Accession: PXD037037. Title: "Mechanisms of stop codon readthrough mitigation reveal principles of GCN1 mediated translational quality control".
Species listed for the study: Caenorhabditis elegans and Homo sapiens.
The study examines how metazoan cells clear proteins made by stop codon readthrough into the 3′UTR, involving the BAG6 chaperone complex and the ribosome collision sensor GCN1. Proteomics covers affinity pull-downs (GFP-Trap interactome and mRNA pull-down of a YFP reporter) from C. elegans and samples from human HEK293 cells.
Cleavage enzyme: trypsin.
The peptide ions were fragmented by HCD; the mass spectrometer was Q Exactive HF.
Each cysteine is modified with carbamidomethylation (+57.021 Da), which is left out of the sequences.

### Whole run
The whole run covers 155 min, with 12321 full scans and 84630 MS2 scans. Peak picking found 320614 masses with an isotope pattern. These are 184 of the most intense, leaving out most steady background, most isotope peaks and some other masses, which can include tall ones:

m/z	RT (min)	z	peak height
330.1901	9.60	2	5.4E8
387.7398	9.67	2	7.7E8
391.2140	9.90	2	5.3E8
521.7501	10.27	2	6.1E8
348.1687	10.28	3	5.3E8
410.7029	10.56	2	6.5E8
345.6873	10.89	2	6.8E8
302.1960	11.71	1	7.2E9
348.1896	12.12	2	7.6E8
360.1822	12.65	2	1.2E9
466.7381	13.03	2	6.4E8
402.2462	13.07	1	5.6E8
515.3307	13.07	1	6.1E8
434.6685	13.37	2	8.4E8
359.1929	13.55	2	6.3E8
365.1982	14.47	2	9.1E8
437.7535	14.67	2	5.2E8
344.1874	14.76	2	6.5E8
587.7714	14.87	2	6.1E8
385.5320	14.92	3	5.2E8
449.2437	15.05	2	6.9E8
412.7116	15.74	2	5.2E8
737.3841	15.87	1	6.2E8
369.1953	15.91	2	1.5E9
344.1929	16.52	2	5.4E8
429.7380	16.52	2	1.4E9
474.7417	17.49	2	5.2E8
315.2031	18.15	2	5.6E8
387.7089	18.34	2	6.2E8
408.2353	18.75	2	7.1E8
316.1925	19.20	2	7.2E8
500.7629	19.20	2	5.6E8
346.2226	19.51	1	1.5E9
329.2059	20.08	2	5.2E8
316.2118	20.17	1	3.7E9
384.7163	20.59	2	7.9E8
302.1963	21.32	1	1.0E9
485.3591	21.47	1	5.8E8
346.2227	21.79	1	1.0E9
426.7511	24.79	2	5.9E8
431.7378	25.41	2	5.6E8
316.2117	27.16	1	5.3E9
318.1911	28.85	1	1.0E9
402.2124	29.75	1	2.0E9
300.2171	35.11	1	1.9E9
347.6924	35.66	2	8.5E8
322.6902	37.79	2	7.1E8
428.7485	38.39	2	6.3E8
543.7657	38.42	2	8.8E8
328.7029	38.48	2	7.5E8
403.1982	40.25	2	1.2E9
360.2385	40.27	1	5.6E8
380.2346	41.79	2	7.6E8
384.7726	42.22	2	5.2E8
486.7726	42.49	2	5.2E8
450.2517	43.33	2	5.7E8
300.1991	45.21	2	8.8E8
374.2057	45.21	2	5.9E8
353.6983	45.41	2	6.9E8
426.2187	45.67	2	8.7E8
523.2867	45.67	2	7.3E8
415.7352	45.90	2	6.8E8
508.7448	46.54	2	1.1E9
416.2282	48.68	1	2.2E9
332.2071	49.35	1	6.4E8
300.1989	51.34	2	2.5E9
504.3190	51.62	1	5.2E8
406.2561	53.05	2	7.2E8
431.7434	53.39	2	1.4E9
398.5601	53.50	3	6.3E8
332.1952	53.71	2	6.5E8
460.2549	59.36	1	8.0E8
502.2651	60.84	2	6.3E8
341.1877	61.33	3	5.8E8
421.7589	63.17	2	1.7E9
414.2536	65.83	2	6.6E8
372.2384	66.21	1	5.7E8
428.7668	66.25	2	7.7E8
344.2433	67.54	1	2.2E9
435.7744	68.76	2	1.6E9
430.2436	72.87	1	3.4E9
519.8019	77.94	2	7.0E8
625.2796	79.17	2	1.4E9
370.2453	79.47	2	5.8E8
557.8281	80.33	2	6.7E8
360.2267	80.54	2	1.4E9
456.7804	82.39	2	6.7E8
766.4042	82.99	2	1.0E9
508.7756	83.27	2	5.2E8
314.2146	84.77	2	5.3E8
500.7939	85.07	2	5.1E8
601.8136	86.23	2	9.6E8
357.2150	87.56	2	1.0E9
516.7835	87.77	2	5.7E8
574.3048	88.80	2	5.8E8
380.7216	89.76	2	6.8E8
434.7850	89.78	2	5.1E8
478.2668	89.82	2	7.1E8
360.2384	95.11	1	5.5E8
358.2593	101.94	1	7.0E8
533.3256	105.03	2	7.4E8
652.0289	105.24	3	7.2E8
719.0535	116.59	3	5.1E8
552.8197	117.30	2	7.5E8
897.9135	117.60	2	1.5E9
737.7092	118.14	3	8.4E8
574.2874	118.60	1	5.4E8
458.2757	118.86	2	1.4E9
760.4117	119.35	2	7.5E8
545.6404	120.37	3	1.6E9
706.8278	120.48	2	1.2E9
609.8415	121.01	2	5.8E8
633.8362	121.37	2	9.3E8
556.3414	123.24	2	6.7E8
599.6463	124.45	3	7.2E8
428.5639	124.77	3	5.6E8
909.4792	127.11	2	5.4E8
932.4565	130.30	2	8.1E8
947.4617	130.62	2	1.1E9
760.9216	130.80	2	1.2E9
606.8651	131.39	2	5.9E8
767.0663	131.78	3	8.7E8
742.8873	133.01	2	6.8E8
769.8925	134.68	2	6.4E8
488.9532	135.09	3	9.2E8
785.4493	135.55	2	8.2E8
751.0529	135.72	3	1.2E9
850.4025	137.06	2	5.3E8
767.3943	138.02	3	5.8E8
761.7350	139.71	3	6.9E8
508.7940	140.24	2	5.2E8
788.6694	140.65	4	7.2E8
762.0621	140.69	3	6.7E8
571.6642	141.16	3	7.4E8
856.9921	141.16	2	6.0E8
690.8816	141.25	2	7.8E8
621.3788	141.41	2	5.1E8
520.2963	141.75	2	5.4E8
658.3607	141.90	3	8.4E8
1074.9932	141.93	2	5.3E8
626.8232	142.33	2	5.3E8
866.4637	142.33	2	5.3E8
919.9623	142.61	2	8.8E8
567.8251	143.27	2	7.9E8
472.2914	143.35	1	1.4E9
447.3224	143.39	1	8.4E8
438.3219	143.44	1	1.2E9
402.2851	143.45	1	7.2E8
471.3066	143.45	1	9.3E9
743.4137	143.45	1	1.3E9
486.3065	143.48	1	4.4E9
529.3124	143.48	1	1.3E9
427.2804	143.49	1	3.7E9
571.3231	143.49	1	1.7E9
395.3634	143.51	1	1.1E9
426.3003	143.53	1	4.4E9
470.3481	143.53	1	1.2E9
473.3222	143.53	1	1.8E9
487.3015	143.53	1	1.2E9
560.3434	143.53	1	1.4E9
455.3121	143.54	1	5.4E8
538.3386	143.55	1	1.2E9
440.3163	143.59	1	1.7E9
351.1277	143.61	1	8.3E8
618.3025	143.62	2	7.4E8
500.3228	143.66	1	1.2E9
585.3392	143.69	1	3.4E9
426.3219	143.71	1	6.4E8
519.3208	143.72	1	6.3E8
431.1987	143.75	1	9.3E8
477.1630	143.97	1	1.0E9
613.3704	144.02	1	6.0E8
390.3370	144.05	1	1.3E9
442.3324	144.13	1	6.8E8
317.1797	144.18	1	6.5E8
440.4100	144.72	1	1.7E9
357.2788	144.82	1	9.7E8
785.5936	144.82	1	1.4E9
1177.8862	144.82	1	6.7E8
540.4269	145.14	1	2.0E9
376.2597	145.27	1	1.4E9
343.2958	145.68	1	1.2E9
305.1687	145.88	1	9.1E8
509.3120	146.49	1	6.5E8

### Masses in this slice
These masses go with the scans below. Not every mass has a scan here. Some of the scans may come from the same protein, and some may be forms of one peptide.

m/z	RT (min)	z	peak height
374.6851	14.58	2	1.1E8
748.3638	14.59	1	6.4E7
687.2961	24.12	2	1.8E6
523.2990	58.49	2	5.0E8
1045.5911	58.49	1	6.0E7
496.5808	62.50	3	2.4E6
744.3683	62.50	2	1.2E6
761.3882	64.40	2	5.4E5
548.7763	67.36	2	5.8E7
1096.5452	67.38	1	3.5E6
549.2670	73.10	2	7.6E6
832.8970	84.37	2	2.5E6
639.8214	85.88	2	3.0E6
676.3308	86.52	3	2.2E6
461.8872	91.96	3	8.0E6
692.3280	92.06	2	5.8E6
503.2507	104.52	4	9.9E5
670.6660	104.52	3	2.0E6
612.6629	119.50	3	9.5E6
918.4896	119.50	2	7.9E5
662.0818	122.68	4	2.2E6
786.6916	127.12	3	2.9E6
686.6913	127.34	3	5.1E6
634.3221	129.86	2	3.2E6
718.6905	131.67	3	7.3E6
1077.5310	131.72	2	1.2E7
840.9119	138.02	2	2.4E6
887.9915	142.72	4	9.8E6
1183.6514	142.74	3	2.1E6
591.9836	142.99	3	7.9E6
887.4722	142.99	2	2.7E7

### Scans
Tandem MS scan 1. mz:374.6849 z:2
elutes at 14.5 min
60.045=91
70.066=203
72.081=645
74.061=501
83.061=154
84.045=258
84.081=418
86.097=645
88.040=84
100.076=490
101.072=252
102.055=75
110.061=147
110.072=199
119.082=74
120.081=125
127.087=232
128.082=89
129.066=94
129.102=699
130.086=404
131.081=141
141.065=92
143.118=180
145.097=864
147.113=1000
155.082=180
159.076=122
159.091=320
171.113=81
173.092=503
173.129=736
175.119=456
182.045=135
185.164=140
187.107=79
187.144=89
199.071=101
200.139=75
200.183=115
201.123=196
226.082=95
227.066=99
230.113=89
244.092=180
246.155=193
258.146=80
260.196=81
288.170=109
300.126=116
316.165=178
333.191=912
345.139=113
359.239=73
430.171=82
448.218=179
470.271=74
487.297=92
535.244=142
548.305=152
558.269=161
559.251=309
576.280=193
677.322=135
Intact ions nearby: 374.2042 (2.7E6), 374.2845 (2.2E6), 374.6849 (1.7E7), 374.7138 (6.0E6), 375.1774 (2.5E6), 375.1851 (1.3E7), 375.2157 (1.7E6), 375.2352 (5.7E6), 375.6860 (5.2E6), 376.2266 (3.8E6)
Matches:
1. ATGDWAK | 0.85
2. something else | 0.15
From: Adhesion G protein-coupled receptor B1 (ADGRB1, O14514, Homo sapiens)
Assignments:
147.113 y1
576.280 y5
677.322 y6
173.092 b2
230.113 b3
345.139 b4
129.102 y1-H2O
130.086 y1-NH3
200.139 y2-H2O
201.123 y2-NH3
558.269 y5-H2O
559.251 y5-NH3
155.082 b2-H2O
145.097 a2
430.171 int. GDWA
74.061 imm T
84.081 imm K-NH3
88.040 imm D
159.091 imm W

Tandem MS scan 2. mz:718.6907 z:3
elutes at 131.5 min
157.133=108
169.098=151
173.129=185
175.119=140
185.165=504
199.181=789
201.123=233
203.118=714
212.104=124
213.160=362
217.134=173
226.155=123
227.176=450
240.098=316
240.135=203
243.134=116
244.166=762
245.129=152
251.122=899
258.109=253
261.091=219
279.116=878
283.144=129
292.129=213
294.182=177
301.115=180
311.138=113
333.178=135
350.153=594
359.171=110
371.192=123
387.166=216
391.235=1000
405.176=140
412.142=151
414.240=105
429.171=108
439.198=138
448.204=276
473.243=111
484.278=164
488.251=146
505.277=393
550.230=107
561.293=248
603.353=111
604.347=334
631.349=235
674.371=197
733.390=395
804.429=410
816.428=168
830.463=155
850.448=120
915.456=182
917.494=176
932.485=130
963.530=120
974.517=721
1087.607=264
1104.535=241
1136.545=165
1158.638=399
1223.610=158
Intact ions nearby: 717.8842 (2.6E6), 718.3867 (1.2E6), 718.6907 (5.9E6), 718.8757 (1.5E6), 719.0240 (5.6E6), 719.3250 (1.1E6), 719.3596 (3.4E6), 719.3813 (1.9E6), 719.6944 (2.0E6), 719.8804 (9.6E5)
Matches:
1. LIEQFYQQGDQAEVNPFK | 0.99
From: Vitellogenin-3 (vit-3, Q9N4J2)
Assignments:
294.182 y2
391.235 y3
505.277 y4
604.347 y5
733.390 y6
804.429 y7
932.485 y8
1104.535 y10
227.176 b2
484.278 b4
631.349 b5
488.251 y4-NH3
915.456 y8-NH3
199.181 a2
603.353 a5
301.115 int. QGD
359.171 int. NPF
371.192 int. IEQ
387.166 int. EQF-H2O
405.176 int. EQF
429.171 int. QQGD
439.198 int. QFY

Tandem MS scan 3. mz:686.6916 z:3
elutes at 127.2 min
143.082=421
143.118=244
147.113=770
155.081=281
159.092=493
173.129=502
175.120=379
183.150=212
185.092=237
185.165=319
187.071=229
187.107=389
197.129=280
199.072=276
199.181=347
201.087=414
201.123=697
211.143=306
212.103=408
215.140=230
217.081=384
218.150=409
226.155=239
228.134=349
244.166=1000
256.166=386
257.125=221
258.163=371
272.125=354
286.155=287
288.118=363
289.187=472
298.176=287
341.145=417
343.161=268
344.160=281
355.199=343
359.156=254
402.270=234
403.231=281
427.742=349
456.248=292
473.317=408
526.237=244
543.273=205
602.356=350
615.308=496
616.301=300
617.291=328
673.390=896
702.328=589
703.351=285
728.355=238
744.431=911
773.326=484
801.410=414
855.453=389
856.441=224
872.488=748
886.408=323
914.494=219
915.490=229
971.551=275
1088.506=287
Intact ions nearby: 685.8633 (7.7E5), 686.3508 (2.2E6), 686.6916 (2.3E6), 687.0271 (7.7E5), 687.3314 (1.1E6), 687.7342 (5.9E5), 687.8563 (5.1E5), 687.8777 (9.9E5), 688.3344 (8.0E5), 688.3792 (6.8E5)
Matches: no confident match

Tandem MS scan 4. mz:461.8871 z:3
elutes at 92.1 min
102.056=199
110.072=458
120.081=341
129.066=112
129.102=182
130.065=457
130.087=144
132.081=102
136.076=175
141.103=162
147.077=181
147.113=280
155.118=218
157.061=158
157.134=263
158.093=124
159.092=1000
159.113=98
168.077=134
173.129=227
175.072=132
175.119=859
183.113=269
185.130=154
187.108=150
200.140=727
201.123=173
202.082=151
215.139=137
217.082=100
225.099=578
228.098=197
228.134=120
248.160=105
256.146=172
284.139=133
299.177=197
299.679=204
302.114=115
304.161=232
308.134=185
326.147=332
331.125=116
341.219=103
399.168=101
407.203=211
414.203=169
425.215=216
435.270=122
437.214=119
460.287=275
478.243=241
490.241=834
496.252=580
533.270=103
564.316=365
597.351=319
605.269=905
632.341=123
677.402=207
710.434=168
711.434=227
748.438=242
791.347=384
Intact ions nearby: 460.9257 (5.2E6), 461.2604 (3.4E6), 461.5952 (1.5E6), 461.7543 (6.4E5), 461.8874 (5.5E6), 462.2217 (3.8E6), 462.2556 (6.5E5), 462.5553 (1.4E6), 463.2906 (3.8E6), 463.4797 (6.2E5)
Matches:
1. SHTVAPWDWER | 0.99
From: Cytochrome c oxidase subunit 4 (CELE_F36A2.7, P90860)
Assignments:
175.119 y1
304.161 y2
490.241 y3
605.269 y4
791.347 y5
225.099 b2
326.147 b3
425.215 b4
496.252 b5
158.093 y1-NH3
308.134 b3-H2O
407.203 b4-H2O
478.243 b5-H2O
173.129 int. TV-CO
183.113 int. TV-H2O
201.123 int. TV
256.146 int. PW-CO
284.139 int. PW
302.114 int. WD
399.168 int. PWD
102.056 imm E
110.072 imm H
159.092 imm W

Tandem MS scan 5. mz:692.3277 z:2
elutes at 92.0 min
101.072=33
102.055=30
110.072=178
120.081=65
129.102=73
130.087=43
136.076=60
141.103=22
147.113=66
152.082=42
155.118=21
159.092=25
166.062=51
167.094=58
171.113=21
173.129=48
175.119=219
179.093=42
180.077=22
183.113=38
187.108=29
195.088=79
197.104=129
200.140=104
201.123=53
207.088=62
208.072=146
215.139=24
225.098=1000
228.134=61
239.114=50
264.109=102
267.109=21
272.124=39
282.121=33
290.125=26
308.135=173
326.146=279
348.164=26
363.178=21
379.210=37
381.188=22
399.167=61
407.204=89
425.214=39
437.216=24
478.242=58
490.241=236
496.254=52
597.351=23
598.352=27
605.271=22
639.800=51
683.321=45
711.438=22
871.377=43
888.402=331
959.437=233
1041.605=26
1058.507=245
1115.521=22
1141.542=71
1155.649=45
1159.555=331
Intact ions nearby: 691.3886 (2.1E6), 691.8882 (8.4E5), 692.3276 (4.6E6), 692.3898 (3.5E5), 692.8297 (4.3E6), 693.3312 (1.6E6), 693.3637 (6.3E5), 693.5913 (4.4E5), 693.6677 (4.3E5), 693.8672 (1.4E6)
The same neutral mass as scan 4, in a different charge state and at about the same time. Shared peaks include scan 4's b2, b3, b4, b5, y1, y3 and y4.
Matches:
1. SHTVAPWDWER | 0.99
From: Cytochrome c oxidase subunit 4 (CELE_F36A2.7, P90860)
Assignments:
175.119 y1
490.241 y3
605.271 y4
888.402 y6
959.437 y7
1058.507 y8
1159.555 y9
225.098 b2
326.146 b3
425.214 b4
496.254 b5
871.377 y6-NH3
1141.542 y9-H2O
639.800 y10-H2O 2+
207.088 b2-H2O
308.135 b3-H2O
407.204 b4-H2O
478.242 b5-H2O
381.188 b7-H2O 2+
197.104 a2
683.321 p-H2O 2+
171.113 int. VA
173.129 int. TV-CO
183.113 int. TV-H2O
201.123 int. TV
239.114 int. HT
399.167 int. PWD
102.055 imm E
110.072 imm H
159.092 imm W

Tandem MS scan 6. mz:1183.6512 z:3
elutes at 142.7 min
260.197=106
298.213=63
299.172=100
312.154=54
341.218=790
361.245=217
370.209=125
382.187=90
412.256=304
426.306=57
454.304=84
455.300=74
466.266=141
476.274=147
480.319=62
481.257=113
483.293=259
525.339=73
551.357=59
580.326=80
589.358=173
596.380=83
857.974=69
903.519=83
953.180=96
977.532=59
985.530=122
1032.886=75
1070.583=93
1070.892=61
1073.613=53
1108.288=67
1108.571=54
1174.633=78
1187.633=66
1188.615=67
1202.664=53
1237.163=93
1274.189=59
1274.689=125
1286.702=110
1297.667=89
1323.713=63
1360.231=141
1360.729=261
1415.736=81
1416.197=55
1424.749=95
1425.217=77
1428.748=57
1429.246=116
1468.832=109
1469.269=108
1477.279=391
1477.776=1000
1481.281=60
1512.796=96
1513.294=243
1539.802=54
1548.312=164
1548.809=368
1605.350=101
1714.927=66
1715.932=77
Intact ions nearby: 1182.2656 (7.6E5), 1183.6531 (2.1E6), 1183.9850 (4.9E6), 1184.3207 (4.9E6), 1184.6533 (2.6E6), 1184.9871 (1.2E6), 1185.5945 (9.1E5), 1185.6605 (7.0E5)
Matches:
1. INLIAAPHFVVTTQTLDREGGIEAVNSILDTIK | 0.99
From: Eukaryotic translation initiation factor 2 subunit 1 (eif-2alpha, Q9BKU3)
Assignments:
260.197 y2
361.245 y3
476.274 y4
589.358 y5
903.519 y8
1073.613 y10
1202.664 y11
1714.927 y16
857.974 y16 2+
1187.633 y22 2+
1237.163 y23 2+
1286.702 y24 2+
1360.231 y25 2+
1428.748 y26 2+
1477.279 y27 2+
1512.796 y28 2+
1548.312 y29 2+
341.218 b3
454.304 b4
525.339 b5
596.380 b6
1274.189 b24 2+
1323.713 b25 2+
1539.802 y29-NH3 2+
1415.736 b27-NH3 2+
426.306 a4
298.213 int. LIA
382.187 int. PHF
412.256 int. NLIA
481.257 int. PHFV
580.326 int. PHFVV
1274.689 b24 2+ 13C
1360.729 y25 2+ 13C
1429.246 y26 2+ 13C
1477.776 y27 2+ 13C
1513.294 y28 2+ 13C
1548.809 y29 2+ 13C
1715.932 y16 13C

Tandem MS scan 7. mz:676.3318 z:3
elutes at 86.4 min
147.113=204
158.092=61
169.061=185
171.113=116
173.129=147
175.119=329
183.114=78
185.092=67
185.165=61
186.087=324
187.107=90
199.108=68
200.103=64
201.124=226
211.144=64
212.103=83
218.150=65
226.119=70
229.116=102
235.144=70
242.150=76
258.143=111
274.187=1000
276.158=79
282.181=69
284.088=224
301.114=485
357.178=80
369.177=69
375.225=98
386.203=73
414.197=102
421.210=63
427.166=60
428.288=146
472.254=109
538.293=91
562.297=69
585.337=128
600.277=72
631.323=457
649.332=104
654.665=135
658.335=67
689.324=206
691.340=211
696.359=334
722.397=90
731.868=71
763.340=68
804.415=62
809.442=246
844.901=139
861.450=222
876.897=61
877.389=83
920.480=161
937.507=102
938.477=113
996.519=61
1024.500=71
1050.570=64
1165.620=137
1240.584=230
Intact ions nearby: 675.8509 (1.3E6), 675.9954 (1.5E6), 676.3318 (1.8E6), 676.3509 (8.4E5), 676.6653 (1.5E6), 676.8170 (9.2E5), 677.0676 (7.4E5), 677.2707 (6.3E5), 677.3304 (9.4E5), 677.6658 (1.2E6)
Matches:
1. RYLEEIGYSEHIM[+15.9949]DVR with an M+1 precursor | 0.99
From: Striatin N-terminal domain-containing protein (cash-1, A0A486WY88)
Assignments:
175.119 y1
274.187 y2
649.332 y5
562.297 b4
691.340 b5
861.450 b7
1024.500 b8
1240.584 b10
689.324 b11 2+
876.897 b14 2+
158.092 y1-NH3
472.254 y4-CH4SO
585.337 y5-CH4SO
631.323 y5-H2O
722.397 y6-CH4SO
844.901 y14-H2O 2+
996.519 a8
654.665 p-CH4SO 3+
421.210 int. IGYS

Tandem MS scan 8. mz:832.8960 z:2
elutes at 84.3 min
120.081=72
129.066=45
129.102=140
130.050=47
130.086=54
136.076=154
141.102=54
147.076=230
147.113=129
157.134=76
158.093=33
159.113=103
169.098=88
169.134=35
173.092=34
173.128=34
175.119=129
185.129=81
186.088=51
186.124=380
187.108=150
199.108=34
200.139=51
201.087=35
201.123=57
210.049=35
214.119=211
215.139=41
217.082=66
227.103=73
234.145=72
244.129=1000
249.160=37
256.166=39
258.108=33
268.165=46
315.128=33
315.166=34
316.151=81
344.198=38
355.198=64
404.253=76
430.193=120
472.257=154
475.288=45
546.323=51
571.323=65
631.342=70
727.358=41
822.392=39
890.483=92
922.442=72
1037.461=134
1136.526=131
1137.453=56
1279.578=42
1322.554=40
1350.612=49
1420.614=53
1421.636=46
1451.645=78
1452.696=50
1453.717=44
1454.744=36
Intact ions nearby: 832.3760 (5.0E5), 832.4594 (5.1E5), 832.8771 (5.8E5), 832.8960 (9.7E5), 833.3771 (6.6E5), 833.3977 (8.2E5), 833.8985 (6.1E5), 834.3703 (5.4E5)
Matches:
1. NVTDVVDTCDAAGISK | 0.99
From: RNA-splicing ligase RtcB homolog (rtcb-1, P90838)
Assignments:
147.113 y1
234.145 y2
404.253 y4
475.288 y5
546.323 y6
922.442 y9
1037.461 y10
1136.526 y11
1350.612 y13
214.119 b2
315.166 b3
430.193 b4
129.102 y1-H2O
130.086 y1-NH3
186.124 a2
258.108 int. DAA
315.128 int. DAAG
316.151 int. VTD

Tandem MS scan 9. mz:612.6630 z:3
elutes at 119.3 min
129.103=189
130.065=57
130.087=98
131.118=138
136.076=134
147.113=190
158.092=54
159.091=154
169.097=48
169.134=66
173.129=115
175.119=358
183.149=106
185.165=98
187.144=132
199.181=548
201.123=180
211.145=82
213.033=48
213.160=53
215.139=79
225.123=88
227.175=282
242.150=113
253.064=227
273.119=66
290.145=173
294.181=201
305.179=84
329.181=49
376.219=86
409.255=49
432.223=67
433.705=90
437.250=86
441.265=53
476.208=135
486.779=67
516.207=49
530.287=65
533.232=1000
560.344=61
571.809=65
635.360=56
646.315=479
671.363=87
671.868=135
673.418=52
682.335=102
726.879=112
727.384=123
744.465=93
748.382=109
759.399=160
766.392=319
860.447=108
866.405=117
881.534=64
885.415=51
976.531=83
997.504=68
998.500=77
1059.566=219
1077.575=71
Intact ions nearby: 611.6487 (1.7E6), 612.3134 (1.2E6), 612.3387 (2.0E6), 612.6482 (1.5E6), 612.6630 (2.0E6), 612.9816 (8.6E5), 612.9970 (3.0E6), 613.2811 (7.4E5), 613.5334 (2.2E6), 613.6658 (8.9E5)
Matches:
1. IVSHPTMPLTLIGGEDR | 0.99
From: Striatin N-terminal domain-containing protein (cash-1, A0A486WY88)
Assignments:
175.119 y1
290.145 y2
476.208 y4
533.232 y5
646.315 y6
759.399 y7
860.447 y8
213.160 b2
437.250 b4
766.392 b7
432.223 b8 2+
976.531 b9
1077.575 b10
158.092 y1-NH3
273.119 y2-NH3
516.207 y5-NH3
748.382 b7-H2O
1059.566 b10-H2O
530.287 b10-H2O 2+
185.165 a2
409.255 a4
183.149 int. PL-CO
187.144 int. LT-CO
199.181 int. LI-CO
211.145 int. PL
215.139 int. LT
227.175 int. LI

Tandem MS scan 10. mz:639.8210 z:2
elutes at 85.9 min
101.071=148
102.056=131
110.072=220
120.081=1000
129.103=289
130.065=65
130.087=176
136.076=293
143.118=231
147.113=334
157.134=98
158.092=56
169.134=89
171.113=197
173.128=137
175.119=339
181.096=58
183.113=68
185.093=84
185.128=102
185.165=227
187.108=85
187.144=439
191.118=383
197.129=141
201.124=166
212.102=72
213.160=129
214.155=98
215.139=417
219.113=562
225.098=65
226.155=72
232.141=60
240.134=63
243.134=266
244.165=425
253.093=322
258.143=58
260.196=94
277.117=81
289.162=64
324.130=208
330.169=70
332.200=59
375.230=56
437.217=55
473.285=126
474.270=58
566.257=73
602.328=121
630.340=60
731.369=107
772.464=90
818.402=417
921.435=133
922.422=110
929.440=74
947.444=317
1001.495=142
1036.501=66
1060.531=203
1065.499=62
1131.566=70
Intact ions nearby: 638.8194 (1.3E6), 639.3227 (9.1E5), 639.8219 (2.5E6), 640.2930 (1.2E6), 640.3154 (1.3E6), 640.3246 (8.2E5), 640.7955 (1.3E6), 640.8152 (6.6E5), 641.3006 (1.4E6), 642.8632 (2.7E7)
Matches:
1. FALESEEALNR | 0.99
From: Probable phosphorylase b kinase regulatory subunit alpha (C14B9.8, P34335)
Assignments:
175.119 y1
289.162 y2
473.285 y4
602.328 y5
731.369 y6
818.402 y7
947.444 y8
1060.531 y9
1131.566 y10
219.113 b2
332.200 b3
158.092 y1-NH3
929.440 y8-H2O
191.118 a2
330.169 int. LES
102.056 imm E
120.081 imm F

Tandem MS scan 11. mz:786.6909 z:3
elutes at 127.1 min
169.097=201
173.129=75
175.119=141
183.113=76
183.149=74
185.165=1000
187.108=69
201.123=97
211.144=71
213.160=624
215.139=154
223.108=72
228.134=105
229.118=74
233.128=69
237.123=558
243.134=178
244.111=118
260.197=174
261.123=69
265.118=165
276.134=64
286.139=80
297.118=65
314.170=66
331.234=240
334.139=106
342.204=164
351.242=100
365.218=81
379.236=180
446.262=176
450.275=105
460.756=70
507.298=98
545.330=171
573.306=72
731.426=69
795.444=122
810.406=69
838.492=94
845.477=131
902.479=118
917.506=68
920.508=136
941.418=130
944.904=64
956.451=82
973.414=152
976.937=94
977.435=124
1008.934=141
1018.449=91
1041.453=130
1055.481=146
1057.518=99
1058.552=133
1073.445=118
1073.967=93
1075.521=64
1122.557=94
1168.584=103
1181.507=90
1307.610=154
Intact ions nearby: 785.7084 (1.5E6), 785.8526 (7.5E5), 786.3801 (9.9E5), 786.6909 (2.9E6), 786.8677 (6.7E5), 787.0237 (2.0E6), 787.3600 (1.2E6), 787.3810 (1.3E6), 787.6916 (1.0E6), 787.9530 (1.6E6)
Matches:
1. VLEAGGLDCDM[+15.9949]ENANSVVDALK plus a sodium ion in place of a proton (+21.982 Da), site not determined | 0.40
2. something else | 0.60
From: Large ribosomal subunit protein P2 (rplp-2.1, O01504), if the peptide is right
Assignments:
260.197 y2
331.234 y3
446.262 y4
545.330 y5
731.426 y7
845.477 y8
944.904 y17 2+
973.414 y18 2+
1008.934 y19 2+
1073.445 y20 2+
213.160 b2
342.204 b3
941.418 y18-CH4SO 2+
976.937 y19-CH4SO 2+
1041.453 y20-CH4SO 2+
185.165 a2
228.134 int. GGL
286.139 int. VDA
314.170 int. LEA
977.435 y19-CH4SO 2+ 13C

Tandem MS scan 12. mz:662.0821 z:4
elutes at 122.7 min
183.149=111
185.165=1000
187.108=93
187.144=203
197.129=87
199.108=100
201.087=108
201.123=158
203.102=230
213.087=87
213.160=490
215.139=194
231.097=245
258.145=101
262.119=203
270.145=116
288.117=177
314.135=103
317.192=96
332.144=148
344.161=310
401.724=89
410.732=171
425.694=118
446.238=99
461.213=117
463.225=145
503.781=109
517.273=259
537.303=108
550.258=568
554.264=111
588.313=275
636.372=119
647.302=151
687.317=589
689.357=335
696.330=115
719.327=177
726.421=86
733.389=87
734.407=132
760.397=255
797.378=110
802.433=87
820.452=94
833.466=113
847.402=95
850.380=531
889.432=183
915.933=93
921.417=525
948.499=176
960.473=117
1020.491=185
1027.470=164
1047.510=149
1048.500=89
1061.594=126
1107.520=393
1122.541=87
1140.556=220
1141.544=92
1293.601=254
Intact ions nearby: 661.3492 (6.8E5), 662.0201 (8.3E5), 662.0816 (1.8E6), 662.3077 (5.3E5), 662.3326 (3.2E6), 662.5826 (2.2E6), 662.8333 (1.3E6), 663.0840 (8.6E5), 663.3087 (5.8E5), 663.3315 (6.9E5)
Matches:
1. VLTETLTGHTDAIWSVAYHSSNSR | 0.90
From: Striatin N-terminal domain-containing protein (cash-1, A0A486WY88)
Assignments:
463.225 y4
550.258 y5
687.317 y6
344.161 y6 2+
850.380 y7
425.694 y7 2+
921.417 y8
461.213 y8 2+
1020.491 y9
1107.520 y10
554.264 y10 2+
1293.601 y11
647.302 y11 2+
847.402 y15 2+
915.933 y16 2+
213.160 b2
185.165 a2
187.108 int. SV
187.144 int. LT-CO
197.129 int. LT-H2O
203.102 int. TE-CO
213.087 int. TE-H2O
215.139 int. LT
231.097 int. TE
258.145 int. SVA
288.117 int. TDA
314.135 int. TET-H2O
332.144 int. TET

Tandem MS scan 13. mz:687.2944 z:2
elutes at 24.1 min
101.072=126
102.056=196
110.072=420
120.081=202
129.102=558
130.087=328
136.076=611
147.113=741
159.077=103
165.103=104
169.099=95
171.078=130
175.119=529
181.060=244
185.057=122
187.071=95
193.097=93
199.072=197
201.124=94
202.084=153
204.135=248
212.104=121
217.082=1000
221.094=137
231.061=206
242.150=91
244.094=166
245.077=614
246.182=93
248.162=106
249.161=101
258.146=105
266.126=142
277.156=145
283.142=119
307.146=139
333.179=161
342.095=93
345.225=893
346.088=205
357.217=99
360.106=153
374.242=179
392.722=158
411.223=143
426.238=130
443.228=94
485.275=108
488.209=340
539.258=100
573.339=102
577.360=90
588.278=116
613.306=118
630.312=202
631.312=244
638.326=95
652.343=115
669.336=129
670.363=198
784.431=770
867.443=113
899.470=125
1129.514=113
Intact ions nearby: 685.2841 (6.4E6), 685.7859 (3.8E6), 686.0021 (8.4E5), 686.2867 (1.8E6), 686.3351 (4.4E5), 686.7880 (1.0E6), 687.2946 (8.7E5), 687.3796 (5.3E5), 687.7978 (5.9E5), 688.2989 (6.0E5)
Matches:
1. DEDDDPNAQQVK | 0.99
From: Striatin N-terminal domain-containing protein (cash-1, A0A486WY88)
Assignments:
147.113 y1
246.182 y2
374.242 y3
573.339 y5
784.431 y7
392.722 y7 2+
899.470 y8
1129.514 y10
245.077 b2
360.106 b3
129.102 y1-H2O
130.087 y1-NH3
357.217 y3-NH3
485.275 y4-NH3
670.363 y6-NH3
342.095 b3-H2O
217.082 a2
283.142 int. PNA
346.088 int. DDD
539.258 int. PNAQQ
638.326 int. PNAQQV
101.072 imm Q
102.056 imm E

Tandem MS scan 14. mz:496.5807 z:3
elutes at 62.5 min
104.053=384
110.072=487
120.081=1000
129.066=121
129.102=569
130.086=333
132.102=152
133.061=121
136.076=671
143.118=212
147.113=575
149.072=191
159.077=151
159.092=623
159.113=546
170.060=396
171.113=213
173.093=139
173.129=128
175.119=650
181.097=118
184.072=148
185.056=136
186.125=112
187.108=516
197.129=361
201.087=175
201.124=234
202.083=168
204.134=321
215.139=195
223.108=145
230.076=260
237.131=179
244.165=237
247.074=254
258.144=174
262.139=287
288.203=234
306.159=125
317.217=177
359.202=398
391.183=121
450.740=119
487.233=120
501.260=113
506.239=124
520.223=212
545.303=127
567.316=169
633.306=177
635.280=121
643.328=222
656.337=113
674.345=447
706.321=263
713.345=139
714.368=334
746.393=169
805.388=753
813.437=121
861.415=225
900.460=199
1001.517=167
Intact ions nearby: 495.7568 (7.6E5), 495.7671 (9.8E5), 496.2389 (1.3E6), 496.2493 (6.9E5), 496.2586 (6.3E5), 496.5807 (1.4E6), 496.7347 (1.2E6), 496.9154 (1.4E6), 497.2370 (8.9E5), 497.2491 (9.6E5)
Matches:
1. NDSAVTSVAFHPSR | 0.99
From: Striatin N-terminal domain-containing protein (cash-1, A0A486WY88)
Assignments:
175.119 y1
359.202 y3
643.328 y5
714.368 y6
813.437 y7
900.460 y8
450.740 y8 2+
1001.517 y9
501.260 y9 2+
230.076 b2
202.083 a2
258.144 int. SAV
110.072 imm H
120.081 imm F

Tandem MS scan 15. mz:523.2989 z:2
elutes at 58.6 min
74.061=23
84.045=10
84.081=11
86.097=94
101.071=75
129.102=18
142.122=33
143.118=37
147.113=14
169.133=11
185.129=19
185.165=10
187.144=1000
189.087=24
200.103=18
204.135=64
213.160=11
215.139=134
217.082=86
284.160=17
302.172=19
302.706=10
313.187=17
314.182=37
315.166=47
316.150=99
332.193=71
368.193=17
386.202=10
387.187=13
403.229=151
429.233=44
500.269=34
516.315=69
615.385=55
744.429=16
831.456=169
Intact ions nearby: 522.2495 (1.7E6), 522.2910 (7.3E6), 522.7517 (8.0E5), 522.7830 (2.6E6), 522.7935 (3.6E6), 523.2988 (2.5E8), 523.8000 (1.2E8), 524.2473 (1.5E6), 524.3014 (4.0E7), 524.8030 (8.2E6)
Matches:
1. TISEVIAQGK | 0.99
From: Large ribosomal subunit protein P2 (rplp-2.1, O01504)
Assignments:
147.113 y1
204.135 y2
332.193 y3
403.229 y4
516.315 y5
615.385 y6
744.429 y7
831.456 y8
215.139 b2
302.172 b3
129.102 y1-H2O
314.182 y3-H2O
315.166 y3-NH3
386.202 y4-NH3
284.160 b3-H2O
74.061 a1
187.144 a2
185.129 int. IA
185.165 int. VI-CO
189.087 int. SE-CO
200.103 int. AQ
213.160 int. VI
217.082 int. SE
313.187 int. IAQ
316.150 int. SEV
429.233 int. ISEV
84.045 imm E-H2O
84.081 imm K-NH3
86.097 imm L/I
101.071 imm Q

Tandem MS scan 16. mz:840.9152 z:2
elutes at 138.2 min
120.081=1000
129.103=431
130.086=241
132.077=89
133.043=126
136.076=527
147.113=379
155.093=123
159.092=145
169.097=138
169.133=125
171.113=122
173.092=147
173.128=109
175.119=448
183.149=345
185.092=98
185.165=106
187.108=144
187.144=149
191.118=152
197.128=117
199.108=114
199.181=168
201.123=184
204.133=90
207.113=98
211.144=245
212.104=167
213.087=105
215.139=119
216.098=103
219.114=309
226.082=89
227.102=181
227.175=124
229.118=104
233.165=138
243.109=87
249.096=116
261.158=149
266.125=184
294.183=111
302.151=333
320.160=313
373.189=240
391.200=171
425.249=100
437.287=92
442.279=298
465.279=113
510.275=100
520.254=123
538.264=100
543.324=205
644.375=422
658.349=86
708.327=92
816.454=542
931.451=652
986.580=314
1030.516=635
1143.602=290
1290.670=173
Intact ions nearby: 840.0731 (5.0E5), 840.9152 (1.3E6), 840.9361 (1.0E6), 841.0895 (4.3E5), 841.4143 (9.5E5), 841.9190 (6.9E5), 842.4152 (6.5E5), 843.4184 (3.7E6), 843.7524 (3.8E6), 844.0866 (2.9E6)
Matches:
1. FSCDGQGIGGFLPAVR | 0.55
2. something else | 0.45
From: RNA-splicing ligase RtcB homolog (rtcb-1, P90838), if the peptide is right
Assignments:
175.119 y1
442.279 y4
465.279 y9 2+
986.580 y10
425.249 y4-NH3
207.113 a2
120.081 imm F
133.043 imm C(cam)

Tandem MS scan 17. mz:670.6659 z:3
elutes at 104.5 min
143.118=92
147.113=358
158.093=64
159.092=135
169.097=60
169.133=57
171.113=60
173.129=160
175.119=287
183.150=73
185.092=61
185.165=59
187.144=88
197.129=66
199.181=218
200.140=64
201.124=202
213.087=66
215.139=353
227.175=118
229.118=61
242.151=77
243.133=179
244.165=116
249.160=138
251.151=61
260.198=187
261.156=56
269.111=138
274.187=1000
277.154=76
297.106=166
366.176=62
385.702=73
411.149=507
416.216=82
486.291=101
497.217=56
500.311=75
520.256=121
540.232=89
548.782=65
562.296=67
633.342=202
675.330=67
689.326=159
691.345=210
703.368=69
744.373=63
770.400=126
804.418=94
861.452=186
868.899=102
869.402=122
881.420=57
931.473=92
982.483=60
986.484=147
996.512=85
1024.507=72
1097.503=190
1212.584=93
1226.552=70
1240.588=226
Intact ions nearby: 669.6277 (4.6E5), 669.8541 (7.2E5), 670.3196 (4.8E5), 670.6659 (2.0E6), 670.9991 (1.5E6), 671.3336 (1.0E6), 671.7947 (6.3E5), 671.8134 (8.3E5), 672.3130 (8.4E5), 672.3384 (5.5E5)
Matches:
1. RYLEEIGYSEHIMDVR | 0.99
From: Striatin N-terminal domain-containing protein (cash-1, A0A486WY88)
Assignments:
175.119 y1
274.187 y2
520.256 y4
633.342 y5
770.400 y6
385.702 y6 2+
986.484 y8
562.296 b4
691.345 b5
804.418 b6
861.452 b7
1024.507 b8
1240.588 b10
689.326 b11 2+
868.899 b14 2+
158.093 y1-NH3
881.420 y7-H2O
996.512 a8
1212.584 a10
497.217 int. HIMD
869.402 b14 2+ 13C

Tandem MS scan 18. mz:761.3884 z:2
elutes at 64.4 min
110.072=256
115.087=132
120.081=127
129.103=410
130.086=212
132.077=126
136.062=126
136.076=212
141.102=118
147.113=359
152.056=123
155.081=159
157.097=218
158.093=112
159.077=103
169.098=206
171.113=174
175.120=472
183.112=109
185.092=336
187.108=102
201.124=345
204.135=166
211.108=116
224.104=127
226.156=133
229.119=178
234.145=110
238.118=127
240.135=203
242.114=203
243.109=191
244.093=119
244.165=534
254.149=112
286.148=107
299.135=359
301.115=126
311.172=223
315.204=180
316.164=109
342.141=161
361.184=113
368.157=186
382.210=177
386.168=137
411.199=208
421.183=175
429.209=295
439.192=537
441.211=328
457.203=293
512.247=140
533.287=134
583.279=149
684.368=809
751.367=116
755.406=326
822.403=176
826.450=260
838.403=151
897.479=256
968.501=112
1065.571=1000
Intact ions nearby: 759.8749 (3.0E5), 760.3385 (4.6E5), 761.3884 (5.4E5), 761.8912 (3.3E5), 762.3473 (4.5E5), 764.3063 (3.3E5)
Matches:
1. PSGGSAPAAAAPSGGAAPK | 0.99
From: Large ribosomal subunit protein P2 (rplp-2.1, O01504)
Assignments:
147.113 y1
244.165 y2
315.204 y3
684.368 y8
755.406 y9
826.450 y10
897.479 y11
1065.571 y13
533.287 y13 2+
185.092 b2
242.114 b3
299.135 b4
386.168 b5
457.203 b6
838.403 b11
129.103 y1-H2O
130.086 y1-NH3
226.156 y2-H2O
224.104 b3-H2O
368.157 b5-H2O
439.192 b6-H2O
157.097 a2
429.209 a6
141.102 int. AP-CO
159.077 int. SA
169.098 int. AP
240.135 int. APA
311.172 int. APAA
382.210 int. PAAAA
441.211 int. PSGGAA

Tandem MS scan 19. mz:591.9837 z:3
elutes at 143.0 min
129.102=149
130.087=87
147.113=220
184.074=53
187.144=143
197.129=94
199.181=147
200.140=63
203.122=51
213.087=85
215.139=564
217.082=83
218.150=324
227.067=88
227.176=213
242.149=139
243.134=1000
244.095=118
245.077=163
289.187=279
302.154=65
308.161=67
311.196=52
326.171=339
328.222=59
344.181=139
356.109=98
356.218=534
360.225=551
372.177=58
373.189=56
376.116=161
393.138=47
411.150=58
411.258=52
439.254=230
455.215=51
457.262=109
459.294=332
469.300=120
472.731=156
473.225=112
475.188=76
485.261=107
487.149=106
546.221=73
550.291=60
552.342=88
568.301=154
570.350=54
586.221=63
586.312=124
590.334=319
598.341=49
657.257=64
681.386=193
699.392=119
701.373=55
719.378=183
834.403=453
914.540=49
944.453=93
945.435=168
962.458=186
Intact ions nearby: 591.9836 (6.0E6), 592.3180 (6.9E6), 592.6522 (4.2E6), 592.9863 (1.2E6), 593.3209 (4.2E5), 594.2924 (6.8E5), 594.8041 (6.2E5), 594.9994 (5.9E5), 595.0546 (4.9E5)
Matches:
1. LEILETLQDEMVAAAK | 0.99
From: Cytochrome c oxidase subunit 4 (CELE_F36A2.7, P90860)
Assignments:
147.113 y1
218.150 y2
289.187 y3
360.225 y4
459.294 y5
590.334 y6
719.378 y7
834.403 y8
962.458 y9
243.134 b2
356.218 b3
469.300 b4
598.341 b5
699.392 b6
129.102 y1-H2O
130.087 y1-NH3
200.140 y2-H2O
701.373 y7-H2O
944.453 y9-H2O
945.435 y9-NH3
472.731 y9-H2O 2+
473.225 y9-NH3 2+
681.386 b6-H2O
215.139 a2
328.222 a3
570.350 a5
586.312 p-NH3 3+
199.181 int. IL-CO
217.082 int. DE-CO
227.067 int. DE-H2O
227.176 int. IL
242.149 int. LQ
244.095 int. QD
245.077 int. DE
302.154 int. MVA
326.171 int. LET-H2O
344.181 int. LET
373.189 int. MVAA
376.116 int. DEM
475.188 int. DEMV
485.261 int. EILE

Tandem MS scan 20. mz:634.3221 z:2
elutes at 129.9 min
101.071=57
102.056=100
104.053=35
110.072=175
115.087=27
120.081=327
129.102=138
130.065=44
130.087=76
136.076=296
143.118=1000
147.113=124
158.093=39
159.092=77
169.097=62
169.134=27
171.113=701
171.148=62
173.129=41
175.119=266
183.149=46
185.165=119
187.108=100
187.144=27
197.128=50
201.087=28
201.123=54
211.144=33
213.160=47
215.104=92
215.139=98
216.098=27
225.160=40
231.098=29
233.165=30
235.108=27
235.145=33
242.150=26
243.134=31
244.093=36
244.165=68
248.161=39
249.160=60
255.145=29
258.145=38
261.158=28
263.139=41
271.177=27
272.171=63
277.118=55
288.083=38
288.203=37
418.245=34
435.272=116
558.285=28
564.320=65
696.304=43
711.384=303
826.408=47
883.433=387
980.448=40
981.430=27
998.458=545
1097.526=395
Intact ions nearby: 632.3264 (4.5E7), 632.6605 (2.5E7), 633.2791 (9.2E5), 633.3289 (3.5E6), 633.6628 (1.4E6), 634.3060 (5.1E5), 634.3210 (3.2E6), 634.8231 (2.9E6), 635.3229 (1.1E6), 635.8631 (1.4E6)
Matches:
1. AVVDGDFEFLR | 0.99
From: Serine/threonine-protein kinase cst-1 (cst-1, Q9NB31)
Assignments:
175.119 y1
288.203 y2
435.272 y3
564.320 y4
711.384 y5
826.408 y6
883.433 y7
998.458 y8
1097.526 y9
171.113 b2
158.093 y1-NH3
271.177 y2-NH3
418.245 y3-NH3
981.430 y8-NH3
143.118 a2
187.108 int. VD-CO
215.104 int. VD
233.165 int. FL-CO
261.158 int. FL
277.118 int. FE
288.083 int. DGD
102.056 imm E
120.081 imm F

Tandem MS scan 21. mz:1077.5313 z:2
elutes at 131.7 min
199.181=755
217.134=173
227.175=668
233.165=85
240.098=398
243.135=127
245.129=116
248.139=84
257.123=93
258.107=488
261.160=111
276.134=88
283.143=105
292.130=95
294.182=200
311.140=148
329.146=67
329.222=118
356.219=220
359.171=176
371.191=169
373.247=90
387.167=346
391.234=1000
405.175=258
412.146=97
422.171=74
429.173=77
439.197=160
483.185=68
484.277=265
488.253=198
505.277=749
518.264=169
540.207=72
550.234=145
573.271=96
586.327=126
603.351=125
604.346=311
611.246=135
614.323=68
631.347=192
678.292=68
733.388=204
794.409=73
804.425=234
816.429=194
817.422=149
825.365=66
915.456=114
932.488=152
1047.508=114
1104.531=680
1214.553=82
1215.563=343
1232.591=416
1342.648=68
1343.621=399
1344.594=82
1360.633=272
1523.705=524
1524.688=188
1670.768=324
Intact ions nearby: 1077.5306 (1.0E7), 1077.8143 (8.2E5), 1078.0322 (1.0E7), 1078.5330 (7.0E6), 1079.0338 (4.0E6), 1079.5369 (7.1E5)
The same neutral mass as scan 2, in a different charge state and at about the same time. Shared peaks include scan 2's y2, y3, y4, y5, y6, y7, y8 and y10.
Matches:
1. LIEQFYQQGDQAEVNPFK | 0.99
From: Vitellogenin-3 (vit-3, Q9N4J2)
Assignments:
294.182 y2
391.234 y3
505.277 y4
604.346 y5
733.388 y6
804.425 y7
932.488 y8
1047.508 y9
1104.531 y10
1232.591 y11
1523.705 y13
1670.768 y14
227.175 b2
356.219 b3
484.277 b4
631.347 b5
794.409 b6
488.253 y4-NH3
915.456 y8-NH3
1215.563 y11-NH3
1342.648 y12-H2O
1343.621 y12-NH3
614.323 b5-NH3
199.181 a2
603.351 a5
217.134 int. PF-CO
240.098 int. EQ-H2O
243.135 int. IE
245.129 int. PF
248.139 int. QF-CO
257.123 int. QQ
258.107 int. EQ
276.134 int. QF
283.143 int. FY-CO
292.130 int. YQ
311.140 int. FY
329.146 int. QAE
359.171 int. NPF
371.191 int. IEQ
387.167 int. EQF-H2O
405.175 int. EQF
429.173 int. QQGD
439.197 int. QFY
518.264 int. IEQF

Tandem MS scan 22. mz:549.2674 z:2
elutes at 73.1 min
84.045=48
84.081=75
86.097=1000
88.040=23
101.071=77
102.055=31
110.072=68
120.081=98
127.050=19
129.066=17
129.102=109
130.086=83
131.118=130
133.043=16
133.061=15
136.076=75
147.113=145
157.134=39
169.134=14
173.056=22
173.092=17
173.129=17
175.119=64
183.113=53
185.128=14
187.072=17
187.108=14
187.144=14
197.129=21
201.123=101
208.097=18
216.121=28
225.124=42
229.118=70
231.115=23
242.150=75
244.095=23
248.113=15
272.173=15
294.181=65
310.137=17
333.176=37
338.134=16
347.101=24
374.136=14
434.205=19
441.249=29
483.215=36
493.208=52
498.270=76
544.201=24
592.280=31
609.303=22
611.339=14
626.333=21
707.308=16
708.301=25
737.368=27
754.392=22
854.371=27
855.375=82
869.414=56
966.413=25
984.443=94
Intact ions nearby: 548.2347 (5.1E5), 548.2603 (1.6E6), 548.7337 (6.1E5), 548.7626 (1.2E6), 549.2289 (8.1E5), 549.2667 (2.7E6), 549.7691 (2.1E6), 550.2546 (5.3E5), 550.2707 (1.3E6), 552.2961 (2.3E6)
Matches:
1. IN[+0.9840]DQQGFFK | 0.99
From: Cytochrome c oxidase subunit 4 (CELE_F36A2.7, P90860)
Assignments:
147.113 y1
294.181 y2
441.249 y3
498.270 y4
626.333 y5
754.392 y6
869.414 y7
984.443 y8
229.118 b2
129.102 y1-H2O
130.086 y1-NH3
609.303 y5-NH3
737.368 y6-NH3
201.123 a2
244.095 int. DQ
84.045 imm Q-NH3
84.081 imm K-NH3
86.097 imm L/I
88.040 imm D
101.071 imm Q
120.081 imm F

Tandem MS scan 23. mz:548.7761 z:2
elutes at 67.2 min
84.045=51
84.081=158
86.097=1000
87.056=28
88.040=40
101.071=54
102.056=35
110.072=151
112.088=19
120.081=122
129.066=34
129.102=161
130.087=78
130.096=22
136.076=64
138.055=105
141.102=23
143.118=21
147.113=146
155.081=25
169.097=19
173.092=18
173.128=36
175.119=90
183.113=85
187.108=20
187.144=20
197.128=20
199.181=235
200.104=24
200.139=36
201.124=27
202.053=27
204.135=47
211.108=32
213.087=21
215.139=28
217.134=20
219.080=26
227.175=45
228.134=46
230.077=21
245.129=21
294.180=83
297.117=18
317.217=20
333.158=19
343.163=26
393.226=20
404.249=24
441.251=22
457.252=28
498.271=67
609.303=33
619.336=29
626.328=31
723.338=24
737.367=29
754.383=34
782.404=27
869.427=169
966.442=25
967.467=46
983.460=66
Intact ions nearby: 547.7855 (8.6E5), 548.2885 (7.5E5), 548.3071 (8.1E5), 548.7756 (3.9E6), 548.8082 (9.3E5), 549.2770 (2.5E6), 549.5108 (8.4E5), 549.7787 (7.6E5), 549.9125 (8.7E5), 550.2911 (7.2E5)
Compared with scan 22, the neutral mass is about 0.98 Da lighter. The peaks in common include scan 22's y1, y2, y3, y4, y5, y6 and y7. Shifted by that mass: scan 22's b2 to 228.134, y8 to 983.460.
Matches:
1. INDQQGFFK | 0.99
From: Cytochrome c oxidase subunit 4 (CELE_F36A2.7, P90860)
Assignments:
147.113 y1
294.180 y2
441.251 y3
498.271 y4
626.328 y5
754.383 y6
869.427 y7
983.460 y8
228.134 b2
343.163 b3
129.102 y1-H2O
130.087 y1-NH3
609.303 y5-NH3
737.367 y6-NH3
966.442 y8-NH3
211.108 b2-NH3
200.139 a2
230.077 int. ND
333.158 int. QGF
84.045 imm Q-NH3
84.081 imm K-NH3
86.097 imm L/I
87.056 imm N
88.040 imm D
101.071 imm Q
120.081 imm F

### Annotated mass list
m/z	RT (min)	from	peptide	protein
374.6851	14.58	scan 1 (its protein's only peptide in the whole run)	ATGDWAK	ADGRB1 (rests on one peptide)
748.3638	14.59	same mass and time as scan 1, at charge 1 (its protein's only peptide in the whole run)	ATGDWAK	ADGRB1 (rests on one peptide)
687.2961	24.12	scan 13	DEDDDPNAQQVK	cash-1
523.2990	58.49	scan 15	TISEVIAQGK	rplp-2.1
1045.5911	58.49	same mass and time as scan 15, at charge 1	TISEVIAQGK	rplp-2.1
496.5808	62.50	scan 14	NDSAVTSVAFHPSR	cash-1
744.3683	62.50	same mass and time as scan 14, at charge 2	NDSAVTSVAFHPSR	cash-1
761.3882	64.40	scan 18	PSGGSAPAAAAPSGGAAPK	rplp-2.1
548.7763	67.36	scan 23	INDQQGFFK	Cytochrome c oxidase subunit 4 (P90860)
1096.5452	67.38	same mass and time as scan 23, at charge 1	INDQQGFFK	Cytochrome c oxidase subunit 4 (P90860)
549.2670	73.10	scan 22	IN[+0.9840]DQQGFFK	Cytochrome c oxidase subunit 4 (P90860)
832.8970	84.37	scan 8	NVTDVVDTCDAAGISK	rtcb-1
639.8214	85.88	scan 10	FALESEEALNR	C14B9.8
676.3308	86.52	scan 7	RYLEEIGYSEHIM[+15.9949]DVR with an M+1 precursor	cash-1
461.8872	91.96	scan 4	SHTVAPWDWER	Cytochrome c oxidase subunit 4 (P90860)
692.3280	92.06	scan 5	SHTVAPWDWER	Cytochrome c oxidase subunit 4 (P90860)
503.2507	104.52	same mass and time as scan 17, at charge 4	RYLEEIGYSEHIMDVR	cash-1
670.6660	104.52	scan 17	RYLEEIGYSEHIMDVR	cash-1
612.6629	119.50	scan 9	IVSHPTMPLTLIGGEDR	cash-1
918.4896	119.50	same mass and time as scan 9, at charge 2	IVSHPTMPLTLIGGEDR	cash-1
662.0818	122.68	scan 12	VLTETLTGHTDAIWSVAYHSSNSR	cash-1
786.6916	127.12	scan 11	VLEAGGLDCDM[+15.9949]ENANSVVDALK plus a sodium ion in place of a proton (+21.982 Da), site not determined (only a guess)	rplp-2.1, if the peptide is right
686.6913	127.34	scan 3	no label	-
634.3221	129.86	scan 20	AVVDGDFEFLR	cst-1
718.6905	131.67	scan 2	LIEQFYQQGDQAEVNPFK	vit-3
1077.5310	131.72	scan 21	LIEQFYQQGDQAEVNPFK	vit-3
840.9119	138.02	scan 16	FSCDGQGIGGFLPAVR (uncertain)	rtcb-1, if the peptide is right
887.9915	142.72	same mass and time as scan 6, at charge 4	INLIAAPHFVVTTQTLDREGGIEAVNSILDTIK	eif-2alpha
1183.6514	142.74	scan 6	INLIAAPHFVVTTQTLDREGGIEAVNSILDTIK	eif-2alpha
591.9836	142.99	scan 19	LEILETLQDEMVAAAK	Cytochrome c oxidase subunit 4 (P90860)
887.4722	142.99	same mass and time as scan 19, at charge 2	LEILETLQDEMVAAAK	Cytochrome c oxidase subunit 4 (P90860)

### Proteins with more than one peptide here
- Scans 4, 5, 19, 22 and 23: 3 peptides of Cytochrome c oxidase subunit 4 (CELE_F36A2.7, P90860). These scans cover residues 39-47, 114-124 and 147-162 of its 167 residues.
- Scans 7, 9, 12, 13, 14 and 17: 5 peptides of Striatin N-terminal domain-containing protein (cash-1, A0A486WY88). These scans cover residues 149-164, 340-351, 460-483, 567-583 and 648-661 of its 681 residues.
- Scans 15 and 18: 2 peptides of Large ribosomal subunit protein P2 (rplp-2.1, O01504). These scans cover residues 50-59 and 66-84 of its 107 residues. Scan 11 may belong here too.